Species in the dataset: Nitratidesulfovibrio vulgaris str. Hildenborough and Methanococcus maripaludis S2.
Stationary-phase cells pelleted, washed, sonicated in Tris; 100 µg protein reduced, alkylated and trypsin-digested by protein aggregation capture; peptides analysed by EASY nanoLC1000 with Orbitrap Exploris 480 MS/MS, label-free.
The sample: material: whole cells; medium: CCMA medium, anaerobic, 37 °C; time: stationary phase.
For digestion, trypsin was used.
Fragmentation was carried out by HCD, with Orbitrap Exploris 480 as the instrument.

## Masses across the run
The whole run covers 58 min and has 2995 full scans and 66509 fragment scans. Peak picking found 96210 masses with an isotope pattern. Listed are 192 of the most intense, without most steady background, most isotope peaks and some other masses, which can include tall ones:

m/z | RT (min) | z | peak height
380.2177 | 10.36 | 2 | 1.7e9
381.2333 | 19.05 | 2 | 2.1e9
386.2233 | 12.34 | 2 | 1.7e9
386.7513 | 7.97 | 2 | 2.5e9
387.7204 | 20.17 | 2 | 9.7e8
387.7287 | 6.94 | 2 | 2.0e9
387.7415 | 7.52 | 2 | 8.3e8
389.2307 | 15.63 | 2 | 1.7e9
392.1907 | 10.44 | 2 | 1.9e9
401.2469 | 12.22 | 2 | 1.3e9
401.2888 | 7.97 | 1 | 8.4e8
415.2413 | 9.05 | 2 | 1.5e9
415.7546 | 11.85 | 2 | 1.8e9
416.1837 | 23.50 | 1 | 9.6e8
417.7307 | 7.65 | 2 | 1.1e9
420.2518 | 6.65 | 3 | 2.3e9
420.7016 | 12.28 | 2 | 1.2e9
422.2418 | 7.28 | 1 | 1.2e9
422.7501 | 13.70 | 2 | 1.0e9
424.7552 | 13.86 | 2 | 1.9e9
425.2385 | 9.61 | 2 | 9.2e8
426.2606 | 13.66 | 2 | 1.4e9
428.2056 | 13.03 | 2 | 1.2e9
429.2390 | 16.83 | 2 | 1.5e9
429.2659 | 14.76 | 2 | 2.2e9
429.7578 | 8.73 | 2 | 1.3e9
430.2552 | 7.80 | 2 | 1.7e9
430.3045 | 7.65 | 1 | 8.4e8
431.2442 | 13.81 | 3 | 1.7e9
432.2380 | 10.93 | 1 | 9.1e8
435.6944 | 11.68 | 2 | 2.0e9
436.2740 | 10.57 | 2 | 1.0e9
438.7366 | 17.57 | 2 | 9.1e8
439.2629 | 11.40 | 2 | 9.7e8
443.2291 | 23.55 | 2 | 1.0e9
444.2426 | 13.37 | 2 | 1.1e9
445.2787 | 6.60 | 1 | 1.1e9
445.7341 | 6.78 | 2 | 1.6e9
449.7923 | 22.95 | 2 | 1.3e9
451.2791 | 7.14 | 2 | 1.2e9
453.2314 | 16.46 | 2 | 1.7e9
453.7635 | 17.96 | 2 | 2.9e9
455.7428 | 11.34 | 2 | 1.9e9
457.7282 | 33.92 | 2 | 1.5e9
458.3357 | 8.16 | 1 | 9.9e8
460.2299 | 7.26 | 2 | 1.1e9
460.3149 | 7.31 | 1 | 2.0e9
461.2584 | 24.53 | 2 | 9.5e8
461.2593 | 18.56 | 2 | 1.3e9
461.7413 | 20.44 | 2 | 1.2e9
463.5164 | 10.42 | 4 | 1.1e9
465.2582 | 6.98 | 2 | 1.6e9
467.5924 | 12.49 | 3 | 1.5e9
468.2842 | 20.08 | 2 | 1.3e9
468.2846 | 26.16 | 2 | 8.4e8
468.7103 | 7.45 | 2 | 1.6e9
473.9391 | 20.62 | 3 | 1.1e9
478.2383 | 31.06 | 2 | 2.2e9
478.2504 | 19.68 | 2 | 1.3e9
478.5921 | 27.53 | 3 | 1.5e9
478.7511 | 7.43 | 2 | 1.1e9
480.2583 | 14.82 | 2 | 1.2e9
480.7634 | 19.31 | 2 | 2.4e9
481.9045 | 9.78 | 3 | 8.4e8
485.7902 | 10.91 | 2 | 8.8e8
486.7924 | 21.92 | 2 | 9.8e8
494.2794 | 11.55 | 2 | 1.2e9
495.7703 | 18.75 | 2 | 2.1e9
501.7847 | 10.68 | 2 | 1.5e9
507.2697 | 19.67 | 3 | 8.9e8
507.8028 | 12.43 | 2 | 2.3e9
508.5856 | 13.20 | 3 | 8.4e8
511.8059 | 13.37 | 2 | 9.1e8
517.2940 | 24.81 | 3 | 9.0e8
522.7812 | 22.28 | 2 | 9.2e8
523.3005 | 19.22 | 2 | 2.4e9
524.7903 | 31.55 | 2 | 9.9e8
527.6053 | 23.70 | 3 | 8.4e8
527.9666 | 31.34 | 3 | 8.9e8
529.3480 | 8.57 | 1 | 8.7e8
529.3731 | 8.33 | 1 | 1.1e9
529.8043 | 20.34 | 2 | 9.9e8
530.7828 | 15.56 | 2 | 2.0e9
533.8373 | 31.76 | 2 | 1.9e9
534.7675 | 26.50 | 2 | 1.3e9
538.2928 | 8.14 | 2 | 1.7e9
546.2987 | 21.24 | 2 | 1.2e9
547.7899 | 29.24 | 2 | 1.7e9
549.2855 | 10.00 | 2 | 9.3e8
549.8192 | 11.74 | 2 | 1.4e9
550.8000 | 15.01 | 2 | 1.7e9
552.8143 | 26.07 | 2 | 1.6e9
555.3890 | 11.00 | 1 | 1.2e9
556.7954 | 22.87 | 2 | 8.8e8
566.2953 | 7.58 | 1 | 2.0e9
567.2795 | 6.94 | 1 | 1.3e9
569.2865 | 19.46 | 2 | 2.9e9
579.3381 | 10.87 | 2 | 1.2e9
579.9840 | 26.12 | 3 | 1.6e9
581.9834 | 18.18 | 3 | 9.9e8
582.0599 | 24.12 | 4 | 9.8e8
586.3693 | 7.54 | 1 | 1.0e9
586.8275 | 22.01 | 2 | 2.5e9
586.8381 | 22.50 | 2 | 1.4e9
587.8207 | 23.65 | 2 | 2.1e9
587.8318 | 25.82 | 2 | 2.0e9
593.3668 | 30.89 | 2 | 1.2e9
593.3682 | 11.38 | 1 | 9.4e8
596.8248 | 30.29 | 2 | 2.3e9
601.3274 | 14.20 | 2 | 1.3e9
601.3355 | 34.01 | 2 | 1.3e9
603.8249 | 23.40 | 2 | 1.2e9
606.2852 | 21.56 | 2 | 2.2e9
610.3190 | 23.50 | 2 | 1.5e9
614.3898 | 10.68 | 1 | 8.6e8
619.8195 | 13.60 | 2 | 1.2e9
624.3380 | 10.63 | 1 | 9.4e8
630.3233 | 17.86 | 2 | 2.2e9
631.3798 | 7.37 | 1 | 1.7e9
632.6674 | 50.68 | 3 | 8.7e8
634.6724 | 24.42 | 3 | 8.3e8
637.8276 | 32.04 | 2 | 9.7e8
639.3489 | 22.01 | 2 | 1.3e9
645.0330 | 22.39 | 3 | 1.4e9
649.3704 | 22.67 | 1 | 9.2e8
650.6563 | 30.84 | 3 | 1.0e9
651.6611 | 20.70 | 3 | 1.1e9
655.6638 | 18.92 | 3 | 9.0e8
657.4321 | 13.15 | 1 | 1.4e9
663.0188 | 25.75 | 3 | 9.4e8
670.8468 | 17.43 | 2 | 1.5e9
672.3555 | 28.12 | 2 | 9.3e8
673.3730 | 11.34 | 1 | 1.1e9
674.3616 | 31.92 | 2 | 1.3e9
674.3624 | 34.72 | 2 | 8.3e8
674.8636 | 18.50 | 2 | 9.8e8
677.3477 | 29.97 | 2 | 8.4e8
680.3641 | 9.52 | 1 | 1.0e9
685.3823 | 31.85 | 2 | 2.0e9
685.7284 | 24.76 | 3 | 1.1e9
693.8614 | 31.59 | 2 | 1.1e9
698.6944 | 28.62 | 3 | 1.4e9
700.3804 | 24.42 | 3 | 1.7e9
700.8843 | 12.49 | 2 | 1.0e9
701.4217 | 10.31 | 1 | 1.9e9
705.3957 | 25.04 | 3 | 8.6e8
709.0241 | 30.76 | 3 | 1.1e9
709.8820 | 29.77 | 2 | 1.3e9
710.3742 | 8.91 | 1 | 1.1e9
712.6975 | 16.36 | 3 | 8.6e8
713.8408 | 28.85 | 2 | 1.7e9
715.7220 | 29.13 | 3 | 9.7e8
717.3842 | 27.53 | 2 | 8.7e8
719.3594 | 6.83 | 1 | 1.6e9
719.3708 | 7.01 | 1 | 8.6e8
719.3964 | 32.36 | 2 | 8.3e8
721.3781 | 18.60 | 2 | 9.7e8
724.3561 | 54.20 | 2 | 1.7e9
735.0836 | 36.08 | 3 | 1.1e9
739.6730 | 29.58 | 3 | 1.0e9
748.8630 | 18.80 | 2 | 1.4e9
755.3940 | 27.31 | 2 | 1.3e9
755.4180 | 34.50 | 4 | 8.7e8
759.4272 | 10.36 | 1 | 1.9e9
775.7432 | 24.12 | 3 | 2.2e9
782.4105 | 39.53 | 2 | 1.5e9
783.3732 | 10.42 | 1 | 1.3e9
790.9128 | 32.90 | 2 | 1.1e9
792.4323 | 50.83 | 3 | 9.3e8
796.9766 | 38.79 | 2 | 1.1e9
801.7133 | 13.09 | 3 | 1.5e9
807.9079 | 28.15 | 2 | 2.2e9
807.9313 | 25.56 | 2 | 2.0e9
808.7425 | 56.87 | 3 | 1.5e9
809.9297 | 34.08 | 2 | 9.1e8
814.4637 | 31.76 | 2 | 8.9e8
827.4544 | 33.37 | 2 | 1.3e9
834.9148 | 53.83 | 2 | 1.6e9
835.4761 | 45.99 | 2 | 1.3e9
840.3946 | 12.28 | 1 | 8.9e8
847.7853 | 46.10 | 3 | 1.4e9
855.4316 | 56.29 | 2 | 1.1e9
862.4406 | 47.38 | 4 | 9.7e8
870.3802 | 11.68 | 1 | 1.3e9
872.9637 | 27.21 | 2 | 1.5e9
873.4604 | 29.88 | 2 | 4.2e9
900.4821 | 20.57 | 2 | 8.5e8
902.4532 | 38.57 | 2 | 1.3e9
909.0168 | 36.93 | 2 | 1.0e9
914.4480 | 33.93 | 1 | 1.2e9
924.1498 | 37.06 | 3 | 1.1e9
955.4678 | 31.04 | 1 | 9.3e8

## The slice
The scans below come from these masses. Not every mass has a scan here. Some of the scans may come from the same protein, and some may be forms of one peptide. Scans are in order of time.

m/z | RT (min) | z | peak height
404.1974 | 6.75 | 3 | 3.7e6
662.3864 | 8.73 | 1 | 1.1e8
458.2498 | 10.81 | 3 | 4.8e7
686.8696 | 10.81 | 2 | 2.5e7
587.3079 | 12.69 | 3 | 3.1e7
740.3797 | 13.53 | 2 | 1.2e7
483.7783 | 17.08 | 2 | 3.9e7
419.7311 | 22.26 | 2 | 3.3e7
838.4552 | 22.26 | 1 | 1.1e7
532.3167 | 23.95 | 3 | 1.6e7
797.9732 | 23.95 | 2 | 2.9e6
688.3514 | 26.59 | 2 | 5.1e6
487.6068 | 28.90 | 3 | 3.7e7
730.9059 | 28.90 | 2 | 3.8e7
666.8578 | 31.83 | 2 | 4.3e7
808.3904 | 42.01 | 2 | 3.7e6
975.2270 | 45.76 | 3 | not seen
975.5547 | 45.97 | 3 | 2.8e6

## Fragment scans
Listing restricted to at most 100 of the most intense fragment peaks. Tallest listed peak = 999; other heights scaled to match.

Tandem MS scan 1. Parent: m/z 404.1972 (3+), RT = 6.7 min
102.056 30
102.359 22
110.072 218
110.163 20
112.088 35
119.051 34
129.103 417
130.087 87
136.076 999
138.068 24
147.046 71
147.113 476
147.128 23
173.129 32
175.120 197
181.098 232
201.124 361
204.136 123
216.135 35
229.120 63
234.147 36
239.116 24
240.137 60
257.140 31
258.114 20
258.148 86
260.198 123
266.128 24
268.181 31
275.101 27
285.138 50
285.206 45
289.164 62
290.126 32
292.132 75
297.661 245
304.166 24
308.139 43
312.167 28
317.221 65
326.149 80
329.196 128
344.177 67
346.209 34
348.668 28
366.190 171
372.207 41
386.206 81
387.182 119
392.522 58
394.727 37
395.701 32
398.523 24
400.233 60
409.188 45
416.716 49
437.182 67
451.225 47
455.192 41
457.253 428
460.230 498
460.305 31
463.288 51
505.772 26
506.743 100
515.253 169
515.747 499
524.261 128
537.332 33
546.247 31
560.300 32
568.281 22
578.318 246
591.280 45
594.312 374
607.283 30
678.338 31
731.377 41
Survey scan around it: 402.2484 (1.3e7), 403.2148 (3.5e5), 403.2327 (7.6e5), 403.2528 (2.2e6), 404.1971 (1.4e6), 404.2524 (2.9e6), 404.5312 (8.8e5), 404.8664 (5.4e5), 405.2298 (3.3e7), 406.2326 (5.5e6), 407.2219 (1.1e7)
ID: YQSTHHGAPGR 99%
Ions assigned: imm H (110.07), imm R-NH3 (112.09), imm Y (136.08), y1 (175.12), internal-TH (239.12), internal-HGA (266.13), b2-NH3 (275.10), b2 (292.13), y6^2 (297.66), internal-STH-H2O (308.14), y3-NH3 (312.17), internal-STH (326.15), y3 (329.20), y7^2 (366.19), precursor-NH3^3 (398.52), y4 (400.23), y8^2 (416.72), y9-H2O^2 (451.23), y5 (457.25), y9^2 (460.23), y10-H2O^2 (515.25), y10-NH3^2 (515.75), y10^2 (524.26), y6 (594.31), y7 (731.38)

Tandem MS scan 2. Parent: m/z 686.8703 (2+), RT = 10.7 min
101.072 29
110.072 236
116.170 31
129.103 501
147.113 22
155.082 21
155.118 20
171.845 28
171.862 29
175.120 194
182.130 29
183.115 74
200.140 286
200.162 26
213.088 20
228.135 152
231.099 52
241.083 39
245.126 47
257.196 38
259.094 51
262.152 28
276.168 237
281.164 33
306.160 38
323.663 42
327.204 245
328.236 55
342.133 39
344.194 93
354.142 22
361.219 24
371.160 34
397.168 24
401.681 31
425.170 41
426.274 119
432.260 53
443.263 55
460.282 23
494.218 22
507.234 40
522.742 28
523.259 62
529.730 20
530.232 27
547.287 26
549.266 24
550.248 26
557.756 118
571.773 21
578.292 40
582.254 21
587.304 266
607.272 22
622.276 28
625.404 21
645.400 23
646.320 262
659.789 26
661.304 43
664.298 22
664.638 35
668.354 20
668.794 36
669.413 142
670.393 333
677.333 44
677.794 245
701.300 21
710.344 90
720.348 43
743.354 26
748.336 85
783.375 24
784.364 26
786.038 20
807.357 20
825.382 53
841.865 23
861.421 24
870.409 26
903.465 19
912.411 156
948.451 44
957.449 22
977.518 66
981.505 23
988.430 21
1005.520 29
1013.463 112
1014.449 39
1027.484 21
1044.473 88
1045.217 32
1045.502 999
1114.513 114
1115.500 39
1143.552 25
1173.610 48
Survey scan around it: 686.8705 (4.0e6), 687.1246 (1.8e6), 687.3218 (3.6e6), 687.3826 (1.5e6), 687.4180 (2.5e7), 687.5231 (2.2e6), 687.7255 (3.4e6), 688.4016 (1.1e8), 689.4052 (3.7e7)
ID: AKKPSLSPEEMR 99%
Ions assigned: y1 (175.12), b2-H2O (182.13), b2-NH3 (183.12), b2 (200.14), y2 (306.16), b3 (328.24), internal-KPSL (426.27), y9^2 (523.26), y10-H2O^2 (578.29), y10^2 (587.30), b6 (625.40), y5 (661.30), y6 (748.34), y7 (861.42), y8 (948.45), y9-H2O (1027.48), y9 (1045.50), y10 (1173.61)

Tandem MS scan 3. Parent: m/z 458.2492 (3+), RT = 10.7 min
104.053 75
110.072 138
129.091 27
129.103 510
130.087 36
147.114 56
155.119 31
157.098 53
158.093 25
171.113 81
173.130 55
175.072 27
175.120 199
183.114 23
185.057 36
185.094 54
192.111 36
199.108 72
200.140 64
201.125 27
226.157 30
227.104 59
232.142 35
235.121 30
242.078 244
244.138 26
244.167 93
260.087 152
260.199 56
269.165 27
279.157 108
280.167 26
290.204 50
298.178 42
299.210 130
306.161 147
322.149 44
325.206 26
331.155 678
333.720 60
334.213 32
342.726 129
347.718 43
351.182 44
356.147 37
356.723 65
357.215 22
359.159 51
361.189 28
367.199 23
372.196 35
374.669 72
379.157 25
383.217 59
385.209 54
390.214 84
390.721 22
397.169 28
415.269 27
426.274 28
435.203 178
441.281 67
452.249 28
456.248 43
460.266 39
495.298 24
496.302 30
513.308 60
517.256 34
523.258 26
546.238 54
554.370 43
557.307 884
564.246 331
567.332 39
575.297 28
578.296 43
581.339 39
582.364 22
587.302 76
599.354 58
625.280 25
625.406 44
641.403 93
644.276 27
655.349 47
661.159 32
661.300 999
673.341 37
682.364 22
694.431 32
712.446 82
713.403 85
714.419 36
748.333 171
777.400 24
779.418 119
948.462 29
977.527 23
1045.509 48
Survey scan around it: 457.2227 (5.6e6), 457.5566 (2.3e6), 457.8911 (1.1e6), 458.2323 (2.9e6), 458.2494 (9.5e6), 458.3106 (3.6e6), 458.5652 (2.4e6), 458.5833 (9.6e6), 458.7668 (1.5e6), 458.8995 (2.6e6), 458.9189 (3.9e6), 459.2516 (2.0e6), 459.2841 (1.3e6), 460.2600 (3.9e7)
The same neutral mass as scan 2, at another charge and at about the same time. Recurring here: that scan's b6, y1, y2, y5, y6, y9, y9^2 and y10^2.
ID: AKKPSLSPEEMR 98%
Ions assigned: imm M (104.05), internal-PS-CO (157.10), y1-NH3 (158.09), internal-SL-CO (173.13), y1 (175.12), b2-NH3 (183.11), internal-PS (185.09), internal-PE-CO (199.11), b2 (200.14), internal-SL (201.13), internal-KP (226.16), internal-PE (227.10), internal-PSL-H2O (280.17), internal-PSL (298.18), y2 (306.16), y5-H2O^2 (322.15), y5^2 (331.16), b7-H2O^2 (347.72), internal-PEE (356.15), b7^2 (356.72), y6^2 (374.67), internal-PSLS (385.21), internal-KPSL (426.27), y3 (435.20), internal-KKPS (441.28), precursor-H2O^3 (452.25), b5-NH3 (495.30), y9^2 (523.26), y4-H2O (546.24), y4 (564.25), y10-H2O^2 (578.30), y10^2 (587.30), b6 (625.41), y5-NH3 (644.28), y5 (661.30), b7-H2O (694.43), b7 (712.45), y6 (748.33), y9 (1045.51)

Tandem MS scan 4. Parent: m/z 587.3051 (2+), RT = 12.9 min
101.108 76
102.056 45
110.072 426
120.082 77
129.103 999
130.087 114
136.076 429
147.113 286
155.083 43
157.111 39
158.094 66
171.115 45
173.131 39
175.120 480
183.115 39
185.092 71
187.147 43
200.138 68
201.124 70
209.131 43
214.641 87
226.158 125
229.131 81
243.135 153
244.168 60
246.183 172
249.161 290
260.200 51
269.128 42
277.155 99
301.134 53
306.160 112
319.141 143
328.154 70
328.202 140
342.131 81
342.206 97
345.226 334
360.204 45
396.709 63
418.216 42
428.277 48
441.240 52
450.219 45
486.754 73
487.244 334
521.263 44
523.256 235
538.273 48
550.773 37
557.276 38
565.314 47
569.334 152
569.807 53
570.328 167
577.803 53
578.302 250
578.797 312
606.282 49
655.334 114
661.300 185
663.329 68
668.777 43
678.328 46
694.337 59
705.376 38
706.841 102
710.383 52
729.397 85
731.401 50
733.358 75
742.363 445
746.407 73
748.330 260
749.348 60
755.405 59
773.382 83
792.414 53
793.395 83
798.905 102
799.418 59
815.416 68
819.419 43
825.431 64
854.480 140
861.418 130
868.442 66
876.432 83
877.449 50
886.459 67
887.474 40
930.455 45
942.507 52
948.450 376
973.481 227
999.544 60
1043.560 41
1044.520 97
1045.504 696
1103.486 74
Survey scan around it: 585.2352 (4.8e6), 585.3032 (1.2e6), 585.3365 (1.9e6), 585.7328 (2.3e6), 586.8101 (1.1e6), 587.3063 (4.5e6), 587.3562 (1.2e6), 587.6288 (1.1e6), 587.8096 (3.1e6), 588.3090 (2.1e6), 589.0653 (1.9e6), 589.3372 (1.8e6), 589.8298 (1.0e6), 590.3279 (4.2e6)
Against scan 3, the neutral mass is about 199.13 Da lighter. The peaks in common include that scan's y1, y2, y5, y6, y9 and y9^2.
ID: KPSLSPEEMR 99%
Ions assigned: a1 (101.11), imm E (102.06), y1-H2O (157.11), y1-NH3 (158.09), y1 (175.12), b2-NH3 (209.13), b2 (226.16), y2 (306.16), y9^2 (523.26), precursor-H2O^2 (578.30), y5 (661.30), y6 (748.33), y7 (861.42), b8 (868.44), y8 (948.45), y9 (1045.50)

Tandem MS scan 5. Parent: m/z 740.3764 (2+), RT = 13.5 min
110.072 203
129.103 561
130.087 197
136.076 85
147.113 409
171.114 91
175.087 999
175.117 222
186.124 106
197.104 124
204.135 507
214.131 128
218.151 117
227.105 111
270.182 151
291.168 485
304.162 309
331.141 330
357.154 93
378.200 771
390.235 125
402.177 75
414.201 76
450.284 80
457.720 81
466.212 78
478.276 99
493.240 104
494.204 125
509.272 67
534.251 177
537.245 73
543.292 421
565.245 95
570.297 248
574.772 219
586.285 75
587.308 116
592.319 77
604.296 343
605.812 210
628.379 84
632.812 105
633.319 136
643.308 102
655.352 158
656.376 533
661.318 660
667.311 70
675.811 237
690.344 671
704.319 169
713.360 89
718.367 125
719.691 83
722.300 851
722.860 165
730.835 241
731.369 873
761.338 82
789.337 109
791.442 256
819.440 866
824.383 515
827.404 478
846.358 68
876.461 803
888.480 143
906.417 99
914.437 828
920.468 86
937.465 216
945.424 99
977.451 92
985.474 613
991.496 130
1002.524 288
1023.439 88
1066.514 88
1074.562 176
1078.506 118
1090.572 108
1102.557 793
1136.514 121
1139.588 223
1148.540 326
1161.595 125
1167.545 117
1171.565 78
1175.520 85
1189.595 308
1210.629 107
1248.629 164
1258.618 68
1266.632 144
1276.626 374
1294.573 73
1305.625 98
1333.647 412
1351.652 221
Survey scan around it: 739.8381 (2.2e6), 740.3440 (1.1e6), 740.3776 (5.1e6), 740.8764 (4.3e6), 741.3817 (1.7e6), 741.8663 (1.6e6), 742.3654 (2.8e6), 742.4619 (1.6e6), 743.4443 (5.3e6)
ID: GRVTEIYGPESSGK 99%
Ions assigned: y1-H2O (129.10), y1-NH3 (130.09), imm Y (136.08), y1 (147.11), y2-H2O (186.12), b2-NH3 (197.10), y2 (204.14), b2 (214.13), internal-PE (227.11), y3 (291.17), y4 (378.20), b5 (543.29), y6-H2O (586.29), y6 (604.30), a6 (628.38), y7-H2O (643.31), b6 (656.38), y7 (661.32), precursor-H2O^2 (731.37), a7 (791.44), b7 (819.44), y8 (824.38), b8 (876.46), y9 (937.47), y10 (1066.51), a10 (1074.56), b10 (1102.56), a11 (1161.60), b11 (1189.60), a12 (1248.63), b12-H2O (1258.62), y12 (1266.63), b12 (1276.63), b13 (1333.65)
Probable second peptide in the scan: IASETADAMQQSAR (2+), giving y8 (906.42), y9 (977.45), y10 (1078.51), y12 (1294.57)

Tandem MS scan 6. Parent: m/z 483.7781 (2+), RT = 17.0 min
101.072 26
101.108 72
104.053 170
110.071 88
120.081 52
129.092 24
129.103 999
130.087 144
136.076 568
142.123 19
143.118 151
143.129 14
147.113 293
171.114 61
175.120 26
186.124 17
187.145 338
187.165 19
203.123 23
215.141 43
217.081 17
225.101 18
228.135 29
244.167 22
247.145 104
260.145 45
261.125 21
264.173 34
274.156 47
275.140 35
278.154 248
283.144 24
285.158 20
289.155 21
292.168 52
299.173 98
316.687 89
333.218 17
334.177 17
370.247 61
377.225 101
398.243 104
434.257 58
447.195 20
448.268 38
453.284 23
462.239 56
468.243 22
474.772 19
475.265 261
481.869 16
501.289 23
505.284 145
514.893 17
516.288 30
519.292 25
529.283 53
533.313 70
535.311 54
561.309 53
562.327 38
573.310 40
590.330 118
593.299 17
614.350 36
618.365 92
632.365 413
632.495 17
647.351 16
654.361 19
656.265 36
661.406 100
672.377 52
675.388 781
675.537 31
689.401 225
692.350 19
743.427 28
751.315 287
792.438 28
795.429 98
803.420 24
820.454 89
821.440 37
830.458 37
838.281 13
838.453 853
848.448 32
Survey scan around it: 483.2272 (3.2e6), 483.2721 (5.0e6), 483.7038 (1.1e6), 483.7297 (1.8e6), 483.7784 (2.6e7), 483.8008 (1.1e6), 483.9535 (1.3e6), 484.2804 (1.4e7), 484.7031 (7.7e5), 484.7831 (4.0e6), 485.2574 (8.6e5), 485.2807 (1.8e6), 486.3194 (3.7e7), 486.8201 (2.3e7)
ID: KYGLGAVMK 99%
Ions assigned: a1 (101.11), imm M (104.05), y1-H2O (129.10), y1-NH3 (130.09), imm Y (136.08), y1 (147.11), internal-GLG (228.14), y2-H2O (260.15), y2-NH3 (261.13), a2 (264.17), b2-H2O (274.16), b2-NH3 (275.14), y2 (278.15), b2 (292.17), internal-GLGA (299.17), y3 (377.23), precursor-H2O^2 (474.77), precursor-NH3^2 (475.27), b5-H2O (501.29), y5 (505.28), b5 (519.29), b6-NH3 (573.31), b6 (590.33), y6 (618.37), a7 (661.41), b7-NH3 (672.38), y7 (675.39), b7 (689.40), b8-NH3 (803.42), b8 (820.45), y8 (838.45)
Probable second peptide in the scan: GLYPTTSVK (2+), giving b2 (171.11), b3 (334.18), y5 (535.31), y6 (632.37), y7 (795.43)

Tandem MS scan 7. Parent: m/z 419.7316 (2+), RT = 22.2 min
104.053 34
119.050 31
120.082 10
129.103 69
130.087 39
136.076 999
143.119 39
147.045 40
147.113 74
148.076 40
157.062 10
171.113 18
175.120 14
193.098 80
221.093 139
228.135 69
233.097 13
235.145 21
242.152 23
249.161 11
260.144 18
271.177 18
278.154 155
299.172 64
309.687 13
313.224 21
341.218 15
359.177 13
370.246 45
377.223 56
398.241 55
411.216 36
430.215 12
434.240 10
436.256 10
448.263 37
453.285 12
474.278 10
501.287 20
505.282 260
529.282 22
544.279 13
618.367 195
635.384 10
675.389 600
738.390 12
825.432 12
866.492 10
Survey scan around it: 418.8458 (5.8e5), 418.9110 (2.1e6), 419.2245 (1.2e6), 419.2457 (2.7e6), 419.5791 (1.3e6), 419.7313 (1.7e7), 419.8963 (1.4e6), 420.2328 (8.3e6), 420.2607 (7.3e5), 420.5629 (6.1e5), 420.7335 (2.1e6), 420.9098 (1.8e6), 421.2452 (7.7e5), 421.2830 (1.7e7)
Against scan 6, this peptide measures about 128.09 Da lighter. Shared peaks include that scan's y1, y2, y3, y5, y6 and y7.
ID: YGLGAVMK 99%
Ions assigned: imm M (104.05), y1-H2O (129.10), y1-NH3 (130.09), imm Y (136.08), internal-GL-CO (143.12), y1 (147.11), internal-GL (171.11), a2 (193.10), b2 (221.09), internal-GLG (228.14), internal-LGA (242.15), y2-H2O (260.14), y2 (278.15), internal-GLGA (299.17), y6^2 (309.69), internal-LGAV (341.22), internal-GAVM (359.18), y3 (377.22), precursor-NH3^2 (411.22), y4 (448.26), y5 (505.28), y6 (618.37), y7 (675.39)

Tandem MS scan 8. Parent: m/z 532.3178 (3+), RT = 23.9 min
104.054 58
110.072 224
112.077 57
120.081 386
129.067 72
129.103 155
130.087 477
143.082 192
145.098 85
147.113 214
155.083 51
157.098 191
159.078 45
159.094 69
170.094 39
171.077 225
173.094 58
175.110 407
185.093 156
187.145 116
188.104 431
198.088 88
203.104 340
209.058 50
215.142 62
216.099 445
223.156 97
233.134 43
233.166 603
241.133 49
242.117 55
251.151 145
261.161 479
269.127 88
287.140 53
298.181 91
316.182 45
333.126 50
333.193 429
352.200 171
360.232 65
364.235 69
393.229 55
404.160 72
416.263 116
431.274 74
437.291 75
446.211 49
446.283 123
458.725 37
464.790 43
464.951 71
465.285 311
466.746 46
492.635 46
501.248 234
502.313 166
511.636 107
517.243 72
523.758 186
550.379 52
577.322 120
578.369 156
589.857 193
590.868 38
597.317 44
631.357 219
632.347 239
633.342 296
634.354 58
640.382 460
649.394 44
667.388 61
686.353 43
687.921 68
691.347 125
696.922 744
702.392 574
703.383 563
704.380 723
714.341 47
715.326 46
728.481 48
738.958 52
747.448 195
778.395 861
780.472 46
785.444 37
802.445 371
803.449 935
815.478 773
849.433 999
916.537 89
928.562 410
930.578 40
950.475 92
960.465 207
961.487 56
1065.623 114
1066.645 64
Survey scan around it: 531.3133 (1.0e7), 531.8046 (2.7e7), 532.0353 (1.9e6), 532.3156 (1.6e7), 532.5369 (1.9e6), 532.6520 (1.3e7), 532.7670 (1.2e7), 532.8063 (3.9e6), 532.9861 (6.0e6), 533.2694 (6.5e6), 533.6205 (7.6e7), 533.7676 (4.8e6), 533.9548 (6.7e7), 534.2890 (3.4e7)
ID: TTLTLHIIAEAQKR 99%
Ions assigned: imm H (110.07), a2 (175.11), b2-H2O (185.09), b2 (203.10), b3-H2O (298.18), internal-TLH (352.20), internal-LHI (364.24), y3 (431.27), y8^2 (464.79), y12^3 (464.95), internal-LTLH (465.29), y4 (502.31), y10^2 (589.86), y5 (631.36), y11^2 (640.38), b6 (667.39), y12-H2O^2 (687.92), y12^2 (696.92), y6 (702.39), y13^2 (747.45), b7 (780.47), y7 (815.48), y8 (928.56), y9 (1065.62)
Probable second peptide in the scan: NTASNMLWK (2+), giving y1 (147.11), b2 (216.10), y2 (333.19), y4 (577.32), y6 (778.40), y7 (849.43), y8 (950.48)

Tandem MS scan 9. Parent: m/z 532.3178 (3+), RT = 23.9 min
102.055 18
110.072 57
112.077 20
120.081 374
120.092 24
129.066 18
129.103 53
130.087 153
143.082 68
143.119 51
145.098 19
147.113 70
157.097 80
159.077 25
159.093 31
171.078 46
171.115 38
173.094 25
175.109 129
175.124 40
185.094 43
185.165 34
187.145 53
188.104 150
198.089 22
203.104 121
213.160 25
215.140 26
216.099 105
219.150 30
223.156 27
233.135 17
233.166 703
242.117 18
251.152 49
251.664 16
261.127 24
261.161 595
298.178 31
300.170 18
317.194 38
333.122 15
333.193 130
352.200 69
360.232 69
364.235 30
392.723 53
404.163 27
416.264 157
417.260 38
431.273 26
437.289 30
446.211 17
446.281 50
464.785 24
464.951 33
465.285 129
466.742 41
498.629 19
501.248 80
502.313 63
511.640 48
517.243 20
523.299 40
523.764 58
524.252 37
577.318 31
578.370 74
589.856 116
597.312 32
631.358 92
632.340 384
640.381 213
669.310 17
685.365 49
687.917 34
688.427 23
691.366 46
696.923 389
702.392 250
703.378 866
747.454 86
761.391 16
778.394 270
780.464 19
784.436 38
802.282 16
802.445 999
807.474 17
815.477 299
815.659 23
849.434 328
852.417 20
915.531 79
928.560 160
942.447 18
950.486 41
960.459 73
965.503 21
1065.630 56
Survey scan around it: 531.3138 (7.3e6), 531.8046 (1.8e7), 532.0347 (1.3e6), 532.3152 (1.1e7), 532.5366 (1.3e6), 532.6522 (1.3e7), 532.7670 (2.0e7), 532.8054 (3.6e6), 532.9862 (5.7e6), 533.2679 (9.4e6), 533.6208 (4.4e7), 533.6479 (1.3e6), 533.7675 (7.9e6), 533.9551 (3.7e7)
The same precursor as scan 8 and at about the same time. Recurring here: that scan's y8, y8^2, y9, y10^2, y11^2, y12^2, y12^3 and y13^2.
ID: TTLTLHIIAEAQKR 99%
Ions assigned: imm E (102.06), imm H (110.07), a2 (175.11), b2-H2O (185.09), b2 (203.10), b3-H2O (298.18), internal-TLH (352.20), internal-LHI (364.24), y3 (431.27), y8^2 (464.79), y12^3 (464.95), internal-LTLH (465.29), y4 (502.31), y10^2 (589.86), y5 (631.36), y11^2 (640.38), y6-NH3 (685.37), y12-H2O^2 (687.92), y12^2 (696.92), y6 (702.39), y13^2 (747.45), b7 (780.46), y7 (815.48), y8 (928.56), y9 (1065.63)
Probable second peptide in the scan: NTASNMLWK (2+), giving y1 (147.11), b2 (216.10), y2 (333.19), y3 (446.28), y4 (577.32), y5 (691.37), y6 (778.39), y7 (849.43), y8 (950.49)

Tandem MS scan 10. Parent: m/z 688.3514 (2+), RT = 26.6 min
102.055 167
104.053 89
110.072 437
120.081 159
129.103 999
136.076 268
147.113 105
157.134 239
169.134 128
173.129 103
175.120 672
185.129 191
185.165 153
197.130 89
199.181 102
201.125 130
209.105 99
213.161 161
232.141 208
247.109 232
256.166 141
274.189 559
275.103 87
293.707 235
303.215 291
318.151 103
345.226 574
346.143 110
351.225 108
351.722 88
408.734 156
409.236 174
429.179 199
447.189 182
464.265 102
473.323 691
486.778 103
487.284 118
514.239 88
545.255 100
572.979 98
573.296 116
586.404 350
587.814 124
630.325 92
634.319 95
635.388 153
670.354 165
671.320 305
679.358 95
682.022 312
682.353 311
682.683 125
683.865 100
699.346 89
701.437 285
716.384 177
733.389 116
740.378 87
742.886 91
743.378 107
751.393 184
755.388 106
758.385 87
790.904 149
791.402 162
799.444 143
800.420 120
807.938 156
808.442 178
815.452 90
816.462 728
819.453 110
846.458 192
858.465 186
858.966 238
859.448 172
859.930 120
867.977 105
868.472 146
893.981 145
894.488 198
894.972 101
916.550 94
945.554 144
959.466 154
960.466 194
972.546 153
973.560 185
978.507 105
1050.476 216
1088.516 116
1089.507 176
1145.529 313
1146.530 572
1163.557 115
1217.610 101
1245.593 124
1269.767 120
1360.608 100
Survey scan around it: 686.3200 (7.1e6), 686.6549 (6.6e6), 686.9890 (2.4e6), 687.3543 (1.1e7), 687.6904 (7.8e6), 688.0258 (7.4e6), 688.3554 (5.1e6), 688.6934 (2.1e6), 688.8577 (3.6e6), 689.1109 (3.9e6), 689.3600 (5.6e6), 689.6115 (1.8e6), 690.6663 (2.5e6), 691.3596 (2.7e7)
ID: no peptide assigned

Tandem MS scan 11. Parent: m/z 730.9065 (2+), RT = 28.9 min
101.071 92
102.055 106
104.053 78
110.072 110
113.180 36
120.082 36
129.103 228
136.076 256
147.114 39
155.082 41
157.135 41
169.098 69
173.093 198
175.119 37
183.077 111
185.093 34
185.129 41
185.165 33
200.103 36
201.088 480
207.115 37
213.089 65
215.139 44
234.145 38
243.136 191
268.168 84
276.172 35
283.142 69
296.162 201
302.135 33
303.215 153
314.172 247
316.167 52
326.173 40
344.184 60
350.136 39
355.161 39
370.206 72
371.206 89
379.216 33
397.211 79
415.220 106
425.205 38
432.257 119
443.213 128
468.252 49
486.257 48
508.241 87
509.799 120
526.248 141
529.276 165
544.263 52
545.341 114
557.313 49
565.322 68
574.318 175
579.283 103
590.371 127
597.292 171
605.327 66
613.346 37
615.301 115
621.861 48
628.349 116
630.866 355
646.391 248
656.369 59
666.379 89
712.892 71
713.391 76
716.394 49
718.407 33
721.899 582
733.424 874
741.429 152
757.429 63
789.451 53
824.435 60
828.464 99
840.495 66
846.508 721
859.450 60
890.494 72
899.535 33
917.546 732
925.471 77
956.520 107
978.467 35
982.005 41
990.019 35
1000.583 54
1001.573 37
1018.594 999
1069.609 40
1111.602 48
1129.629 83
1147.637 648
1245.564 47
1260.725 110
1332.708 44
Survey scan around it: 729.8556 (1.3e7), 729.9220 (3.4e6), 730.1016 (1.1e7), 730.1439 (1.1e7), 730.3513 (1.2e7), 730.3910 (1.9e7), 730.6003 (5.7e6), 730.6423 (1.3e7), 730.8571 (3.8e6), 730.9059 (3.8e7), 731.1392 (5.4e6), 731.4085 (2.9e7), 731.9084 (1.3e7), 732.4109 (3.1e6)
ID: EALETALSTIERK 99%
Ions assigned: a1 (102.06), y1-H2O (129.10), y1 (147.11), internal-AL-CO (157.14), a2 (173.09), b2-H2O (183.08), internal-AL (185.13), b2 (201.09), internal-TI (215.14), internal-LE (243.14), b3-H2O (296.16), internal-ETA (302.14), y2 (303.22), b3 (314.17), internal-LET-H2O (326.17), internal-LET (344.18), a4 (415.22), b4-H2O (425.21), y3 (432.26), b4 (443.21), y9^2 (509.80), b5-H2O (526.25), b5 (544.26), y4 (545.34), y10-H2O^2 (565.32), y10^2 (574.32), b6-H2O (597.29), b6 (615.30), y11-H2O^2 (621.86), y11^2 (630.87), y5 (646.39), y12^2 (666.38), y6-NH3 (716.39), precursor-H2O^2 (721.90), y6 (733.42), y7 (846.51), y8-H2O (899.54), y8 (917.55), y9-H2O (1000.58), y9-NH3 (1001.57), y9 (1018.59), y10-H2O (1129.63), y10 (1147.64), y11 (1260.73)
Probable second peptide in the scan: KSLNNVTAQLMAYDEKGDVVLVSAHSK (4+), giving y2 (234.15), y3 (371.21), y5 (529.28), y6 (628.35), y7 (741.43), b8 (828.46), y8 (840.50), b9 (956.52), b10 (1069.61)

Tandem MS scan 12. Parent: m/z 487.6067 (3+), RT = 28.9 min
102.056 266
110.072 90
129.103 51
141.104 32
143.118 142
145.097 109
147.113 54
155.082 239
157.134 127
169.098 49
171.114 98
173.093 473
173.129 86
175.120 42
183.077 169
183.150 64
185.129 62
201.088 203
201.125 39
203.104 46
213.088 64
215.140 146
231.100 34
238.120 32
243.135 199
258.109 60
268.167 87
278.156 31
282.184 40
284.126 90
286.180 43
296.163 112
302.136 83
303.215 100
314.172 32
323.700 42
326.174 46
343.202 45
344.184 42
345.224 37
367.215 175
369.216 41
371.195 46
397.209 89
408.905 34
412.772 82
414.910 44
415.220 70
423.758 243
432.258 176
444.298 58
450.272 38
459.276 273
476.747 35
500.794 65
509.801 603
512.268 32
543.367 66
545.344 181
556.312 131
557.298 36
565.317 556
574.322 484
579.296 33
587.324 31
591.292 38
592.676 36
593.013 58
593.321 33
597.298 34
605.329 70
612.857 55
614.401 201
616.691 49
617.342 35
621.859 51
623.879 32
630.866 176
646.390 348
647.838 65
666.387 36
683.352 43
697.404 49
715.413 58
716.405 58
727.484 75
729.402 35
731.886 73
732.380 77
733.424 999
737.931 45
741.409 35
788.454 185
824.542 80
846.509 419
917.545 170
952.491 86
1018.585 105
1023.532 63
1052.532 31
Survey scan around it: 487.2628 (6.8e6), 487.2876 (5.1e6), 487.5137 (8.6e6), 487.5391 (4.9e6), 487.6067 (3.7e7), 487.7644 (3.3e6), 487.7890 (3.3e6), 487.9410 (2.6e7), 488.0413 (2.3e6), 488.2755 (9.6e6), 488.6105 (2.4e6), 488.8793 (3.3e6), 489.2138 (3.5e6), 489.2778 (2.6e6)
The same neutral mass as scan 11, in a different charge state and at about the same time. Shared peaks include that scan's y6, y7, y8, y9, y9^2, y10^2, y11^2 and y12^2.
ID: EALETALSTIERK 99%
Ions assigned: a1 (102.06), y1-H2O (129.10), y1 (147.11), internal-AL-CO (157.13), a2 (173.09), internal-LS-CO (173.13), b2-H2O (183.08), internal-AL (185.13), b2 (201.09), internal-LS (201.13), internal-ET-CO (203.10), internal-ET-H2O (213.09), internal-TI (215.14), internal-ET (231.10), internal-LE (243.14), internal-ETA-H2O (284.13), a3 (286.18), b3-H2O (296.16), internal-ETA (302.14), y2 (303.22), b3 (314.17), y5^2 (323.70), internal-LET-H2O (326.17), internal-LET (344.18), y6^2 (367.22), internal-ALET (415.22), y7^2 (423.76), y3 (432.26), y8-H2O^2 (450.27), y8^2 (459.28), y9-H2O^2 (500.79), y9^2 (509.80), y4 (545.34), y10-H2O^2 (565.32), y10^2 (574.32), y11-H2O^2 (621.86), y11^2 (630.87), y5 (646.39), y12^2 (666.39), y6-H2O (715.41), y6 (733.42), y7 (846.51), y8 (917.55), y9 (1018.59)
Probable second peptide in the scan: VASITLDREHPLAVVGLR (4+), giving b2 (171.11), y1 (175.12), y3 (345.22), y4 (444.30), y5 (543.37), y6 (614.40), y7 (727.48), y8 (824.54)

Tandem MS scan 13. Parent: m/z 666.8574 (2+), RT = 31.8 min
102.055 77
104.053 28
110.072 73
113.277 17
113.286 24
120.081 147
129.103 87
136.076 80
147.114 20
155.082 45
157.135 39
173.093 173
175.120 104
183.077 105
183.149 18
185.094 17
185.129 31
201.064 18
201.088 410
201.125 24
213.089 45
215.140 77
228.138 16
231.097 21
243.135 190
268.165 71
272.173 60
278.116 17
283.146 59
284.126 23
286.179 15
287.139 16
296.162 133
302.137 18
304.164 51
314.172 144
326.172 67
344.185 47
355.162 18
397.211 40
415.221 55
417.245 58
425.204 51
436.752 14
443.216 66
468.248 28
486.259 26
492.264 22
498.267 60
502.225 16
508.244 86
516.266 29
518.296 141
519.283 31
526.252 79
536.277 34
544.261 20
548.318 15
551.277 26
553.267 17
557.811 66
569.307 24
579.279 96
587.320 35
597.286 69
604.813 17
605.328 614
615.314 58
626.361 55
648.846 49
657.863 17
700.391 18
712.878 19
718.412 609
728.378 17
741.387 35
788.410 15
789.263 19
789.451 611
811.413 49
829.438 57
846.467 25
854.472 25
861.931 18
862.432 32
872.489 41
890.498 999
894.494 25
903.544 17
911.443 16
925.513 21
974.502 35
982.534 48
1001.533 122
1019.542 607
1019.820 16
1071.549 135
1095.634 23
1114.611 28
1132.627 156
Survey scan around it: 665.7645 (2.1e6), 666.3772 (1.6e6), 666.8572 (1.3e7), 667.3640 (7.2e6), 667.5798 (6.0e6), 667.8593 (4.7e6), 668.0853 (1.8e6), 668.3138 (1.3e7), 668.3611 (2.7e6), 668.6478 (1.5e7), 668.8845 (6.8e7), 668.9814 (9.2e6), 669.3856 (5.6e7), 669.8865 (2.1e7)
Compared with scan 12, the neutral mass is about 128.10 Da lighter. Recurring here: scan 12's b2 and b3. Shifted by that mass: scan 12's y2 to 175.12 (y1 here), y3 to 304.16 (y2 here), y4 to 417.25 (y3 here), y5 to 518.30 (y4 here), y6 to 605.33 (y5 here).
ID: EALETALSTIER 99%
Ions assigned: a1 (102.06), internal-AL-CO (157.14), a2 (173.09), y1 (175.12), b2-H2O (183.08), internal-AL (185.13), b2 (201.09), internal-LS (201.13), internal-ET-H2O (213.09), internal-TI (215.14), internal-ET (231.10), internal-LE (243.14), internal-ETA-H2O (284.13), a3 (286.18), y2-NH3 (287.14), b3-H2O (296.16), internal-ETA (302.14), y2 (304.16), b3 (314.17), internal-LET-H2O (326.17), internal-LET (344.19), a4 (415.22), y3 (417.25), b4-H2O (425.20), y8-H2O^2 (436.75), b4 (443.22), a5 (516.27), y4 (518.30), b5-H2O (526.25), b5 (544.26), y10-H2O^2 (557.81), y5-H2O (587.32), b6-H2O (597.29), y5 (605.33), y6 (718.41), y7 (789.45), y8-H2O (872.49), y8 (890.50), y9-H2O (1001.53), y9 (1019.54), y10-H2O (1114.61), y10 (1132.63)

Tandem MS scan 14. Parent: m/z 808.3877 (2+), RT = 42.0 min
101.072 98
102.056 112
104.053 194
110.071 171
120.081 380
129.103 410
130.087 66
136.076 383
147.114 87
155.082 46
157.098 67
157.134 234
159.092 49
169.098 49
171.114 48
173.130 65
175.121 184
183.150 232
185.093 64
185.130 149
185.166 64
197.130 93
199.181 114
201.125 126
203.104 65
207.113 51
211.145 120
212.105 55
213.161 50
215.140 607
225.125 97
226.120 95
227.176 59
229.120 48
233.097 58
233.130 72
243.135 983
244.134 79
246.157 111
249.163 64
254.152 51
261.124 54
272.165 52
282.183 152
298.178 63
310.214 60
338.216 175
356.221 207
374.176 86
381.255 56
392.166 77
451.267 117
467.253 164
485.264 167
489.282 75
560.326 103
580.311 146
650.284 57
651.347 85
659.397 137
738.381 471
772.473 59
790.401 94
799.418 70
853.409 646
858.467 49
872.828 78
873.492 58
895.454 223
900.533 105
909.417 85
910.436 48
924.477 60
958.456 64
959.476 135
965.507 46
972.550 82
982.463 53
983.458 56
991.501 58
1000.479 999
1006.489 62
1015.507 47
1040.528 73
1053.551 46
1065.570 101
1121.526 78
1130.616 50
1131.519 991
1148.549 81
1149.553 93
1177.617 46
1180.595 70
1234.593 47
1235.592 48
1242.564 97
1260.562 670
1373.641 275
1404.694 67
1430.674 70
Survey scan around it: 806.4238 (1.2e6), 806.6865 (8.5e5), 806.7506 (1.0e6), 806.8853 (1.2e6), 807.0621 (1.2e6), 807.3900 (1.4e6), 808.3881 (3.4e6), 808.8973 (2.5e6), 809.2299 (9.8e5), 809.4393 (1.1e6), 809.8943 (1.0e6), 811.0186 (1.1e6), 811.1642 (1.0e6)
ID: ELLEMFDSAELYR 90%
Ions assigned: a1 (102.06), imm M (104.05), imm F (120.08), imm Y (136.08), y1 (175.12), internal-LL-CO (199.18), a2 (215.14), b2-H2O (225.13), internal-LL (227.18), b2 (243.14), b3 (356.22), internal-LEM (374.18), y3 (451.27), b4-H2O (467.25), b4 (485.26), y4 (580.31), y5 (651.35), y6 (738.38), y7 (853.41), y8-H2O (982.46), y8-NH3 (983.46), y8 (1000.48), y9 (1131.52), y10-H2O (1242.56), y10 (1260.56), y11 (1373.64)

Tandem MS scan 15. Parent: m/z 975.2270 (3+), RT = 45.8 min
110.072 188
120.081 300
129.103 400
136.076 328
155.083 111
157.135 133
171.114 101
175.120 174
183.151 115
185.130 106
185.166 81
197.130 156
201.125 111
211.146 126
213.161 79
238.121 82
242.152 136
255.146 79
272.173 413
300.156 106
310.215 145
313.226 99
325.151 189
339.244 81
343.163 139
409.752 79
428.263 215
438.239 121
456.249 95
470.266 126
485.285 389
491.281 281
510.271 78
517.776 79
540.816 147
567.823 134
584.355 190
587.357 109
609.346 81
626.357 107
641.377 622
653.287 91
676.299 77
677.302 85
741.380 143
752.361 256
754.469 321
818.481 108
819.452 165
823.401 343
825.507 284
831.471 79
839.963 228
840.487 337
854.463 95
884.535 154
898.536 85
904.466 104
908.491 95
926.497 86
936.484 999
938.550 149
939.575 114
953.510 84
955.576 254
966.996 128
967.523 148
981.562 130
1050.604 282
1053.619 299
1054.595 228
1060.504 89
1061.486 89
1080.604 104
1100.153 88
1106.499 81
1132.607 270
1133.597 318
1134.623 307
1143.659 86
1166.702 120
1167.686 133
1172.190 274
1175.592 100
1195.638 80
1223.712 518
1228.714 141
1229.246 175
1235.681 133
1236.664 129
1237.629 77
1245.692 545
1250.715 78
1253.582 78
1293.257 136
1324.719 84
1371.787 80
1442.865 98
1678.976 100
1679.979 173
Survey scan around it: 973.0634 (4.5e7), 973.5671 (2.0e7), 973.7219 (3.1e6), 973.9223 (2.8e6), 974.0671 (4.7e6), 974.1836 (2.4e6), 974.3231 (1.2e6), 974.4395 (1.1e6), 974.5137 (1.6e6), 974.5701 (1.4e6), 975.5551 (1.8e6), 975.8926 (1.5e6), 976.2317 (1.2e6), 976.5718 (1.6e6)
ID: LSDEAHVAIPVIPTGSIGLDLALGVGGVPR 90%
Ions assigned: imm H (110.07), y1 (175.12), b2 (201.13), internal-ALG (242.15), y2-NH3 (255.15), y2 (272.17), internal-DLA (300.16), internal-IPV (310.22), internal-PTGS (343.16), y4 (428.26), internal-PTGSI (456.25), y5 (485.29), y6 (584.36), y7 (641.38), b6 (653.29), b7 (752.36), y8 (754.47), b8 (823.40), y9 (825.51), y18-NH3^2 (831.47), a9 (908.49), b9 (936.48), y11 (1053.62), b11 (1132.61), y12 (1166.70), y13 (1223.71), b12 (1245.69), b13-H2O (1324.72), y18 (1678.98), y18 13C (1679.98)

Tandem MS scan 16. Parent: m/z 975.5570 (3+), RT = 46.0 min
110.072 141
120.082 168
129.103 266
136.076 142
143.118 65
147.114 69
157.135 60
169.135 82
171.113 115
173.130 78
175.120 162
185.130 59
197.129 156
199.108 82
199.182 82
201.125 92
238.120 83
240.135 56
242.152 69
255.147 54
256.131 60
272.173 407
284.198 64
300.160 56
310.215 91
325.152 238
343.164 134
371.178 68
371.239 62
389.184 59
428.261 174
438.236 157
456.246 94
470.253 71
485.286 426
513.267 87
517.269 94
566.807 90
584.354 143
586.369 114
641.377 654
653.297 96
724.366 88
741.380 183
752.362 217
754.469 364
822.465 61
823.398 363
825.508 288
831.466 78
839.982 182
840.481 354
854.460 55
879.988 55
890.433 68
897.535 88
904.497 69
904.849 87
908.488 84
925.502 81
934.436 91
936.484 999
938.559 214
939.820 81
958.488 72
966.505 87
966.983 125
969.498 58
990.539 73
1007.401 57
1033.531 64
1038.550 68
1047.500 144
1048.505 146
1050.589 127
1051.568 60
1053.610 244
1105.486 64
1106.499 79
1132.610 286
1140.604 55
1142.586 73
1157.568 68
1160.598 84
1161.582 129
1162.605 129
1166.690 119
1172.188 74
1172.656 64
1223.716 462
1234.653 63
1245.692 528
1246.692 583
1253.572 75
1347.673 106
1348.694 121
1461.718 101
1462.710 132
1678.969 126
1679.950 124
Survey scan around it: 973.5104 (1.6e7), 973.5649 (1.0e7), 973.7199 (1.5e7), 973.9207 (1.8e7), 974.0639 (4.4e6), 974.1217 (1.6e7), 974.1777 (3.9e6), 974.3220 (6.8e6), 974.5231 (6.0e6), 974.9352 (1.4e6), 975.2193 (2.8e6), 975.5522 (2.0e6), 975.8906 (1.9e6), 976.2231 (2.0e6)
ID: LSDEAHVAIPVIPTGSIGLDLALGVGGVPR as its M+1 isotope 99%
Ions assigned: imm H (110.07), internal-VA-CO (143.12), internal-AI-CO (157.14), internal-PV-CO (169.14), internal-VA (171.11), a2 (173.13), y1 (175.12), internal-AI (185.13), internal-PV (197.13), internal-PT (199.11), b2 (201.13), internal-PTG-H2O (238.12), internal-ALG (242.15), y2-NH3 (255.15), internal-PTG (256.13), y2 (272.17), internal-VAI (284.20), internal-DLA (300.16), internal-IPV (310.22), internal-PTGS (343.16), y3 (371.24), y4 (428.26), internal-PTGSI (456.25), y5 (485.29), internal-PTGSIG (513.27), b10^2 (517.27), b11^2 (566.81), y6 (584.35), y7 (641.38), b6 (653.30), a7 (724.37), b7 (752.36), y8 (754.47), b8 (823.40), y9 (825.51), y18-NH3^2 (831.47), y18^2 (839.98), y18^2 13C (840.48), a9 (908.49), b9 (936.48), b10 (1033.53), y11 (1053.61), b11 (1132.61), y12 (1166.69), y13 (1223.72), b12 (1245.69), b12 13C (1246.69), y18 (1678.97)

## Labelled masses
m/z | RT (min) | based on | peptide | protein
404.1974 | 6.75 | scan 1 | YQSTHHGAPGR | Dolichyl-phosphate-mannose-protein mannosyltransferase family protein (Q72EE3)
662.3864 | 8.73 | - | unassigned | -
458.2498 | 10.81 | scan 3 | AKKPSLSPEEMR | recA
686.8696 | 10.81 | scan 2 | AKKPSLSPEEMR | recA
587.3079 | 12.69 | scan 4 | KPSLSPEEMR | recA
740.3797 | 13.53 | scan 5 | GRVTEIYGPESSGK | recA
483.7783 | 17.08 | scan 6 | KYGLGAVMK | recA
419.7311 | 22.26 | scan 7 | YGLGAVMK | recA
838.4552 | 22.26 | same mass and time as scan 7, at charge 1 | YGLGAVMK | recA
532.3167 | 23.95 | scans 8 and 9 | TTLTLHIIAEAQKR | recA
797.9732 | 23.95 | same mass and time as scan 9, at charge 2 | TTLTLHIIAEAQKR | recA
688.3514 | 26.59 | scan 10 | unassigned | -
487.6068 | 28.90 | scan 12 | EALETALSTIERK | recA
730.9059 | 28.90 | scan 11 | EALETALSTIERK | recA
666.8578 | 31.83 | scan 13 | EALETALSTIER | recA
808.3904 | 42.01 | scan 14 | ELLEMFDSAELYR | Dolichyl-phosphate-mannose-protein mannosyltransferase family protein (Q72EE3)
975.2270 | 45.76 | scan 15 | LSDEAHVAIPVIPTGSIGLDLALGVGGVPR | recA
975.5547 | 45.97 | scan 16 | LSDEAHVAIPVIPTGSIGLDLALGVGGVPR as its M+1 isotope | recA

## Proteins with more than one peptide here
- Scans 1 and 14: 2 peptides of Dolichyl-phosphate-mannose-protein mannosyltransferase family protein (DVU_0635, Q72EE3, Nitratidesulfovibrio vulgaris). These scans cover residues 483-506 of its 528 residues.
- Scans 2, 3, 4, 5, 6, 7, 8, 9, 11, 12, 13, 15 and 16: 9 peptides of Protein RecA (recA, P62214, Nitratidesulfovibrio vulgaris). These scans cover residues 2-13 and 15-93 of its 357 residues.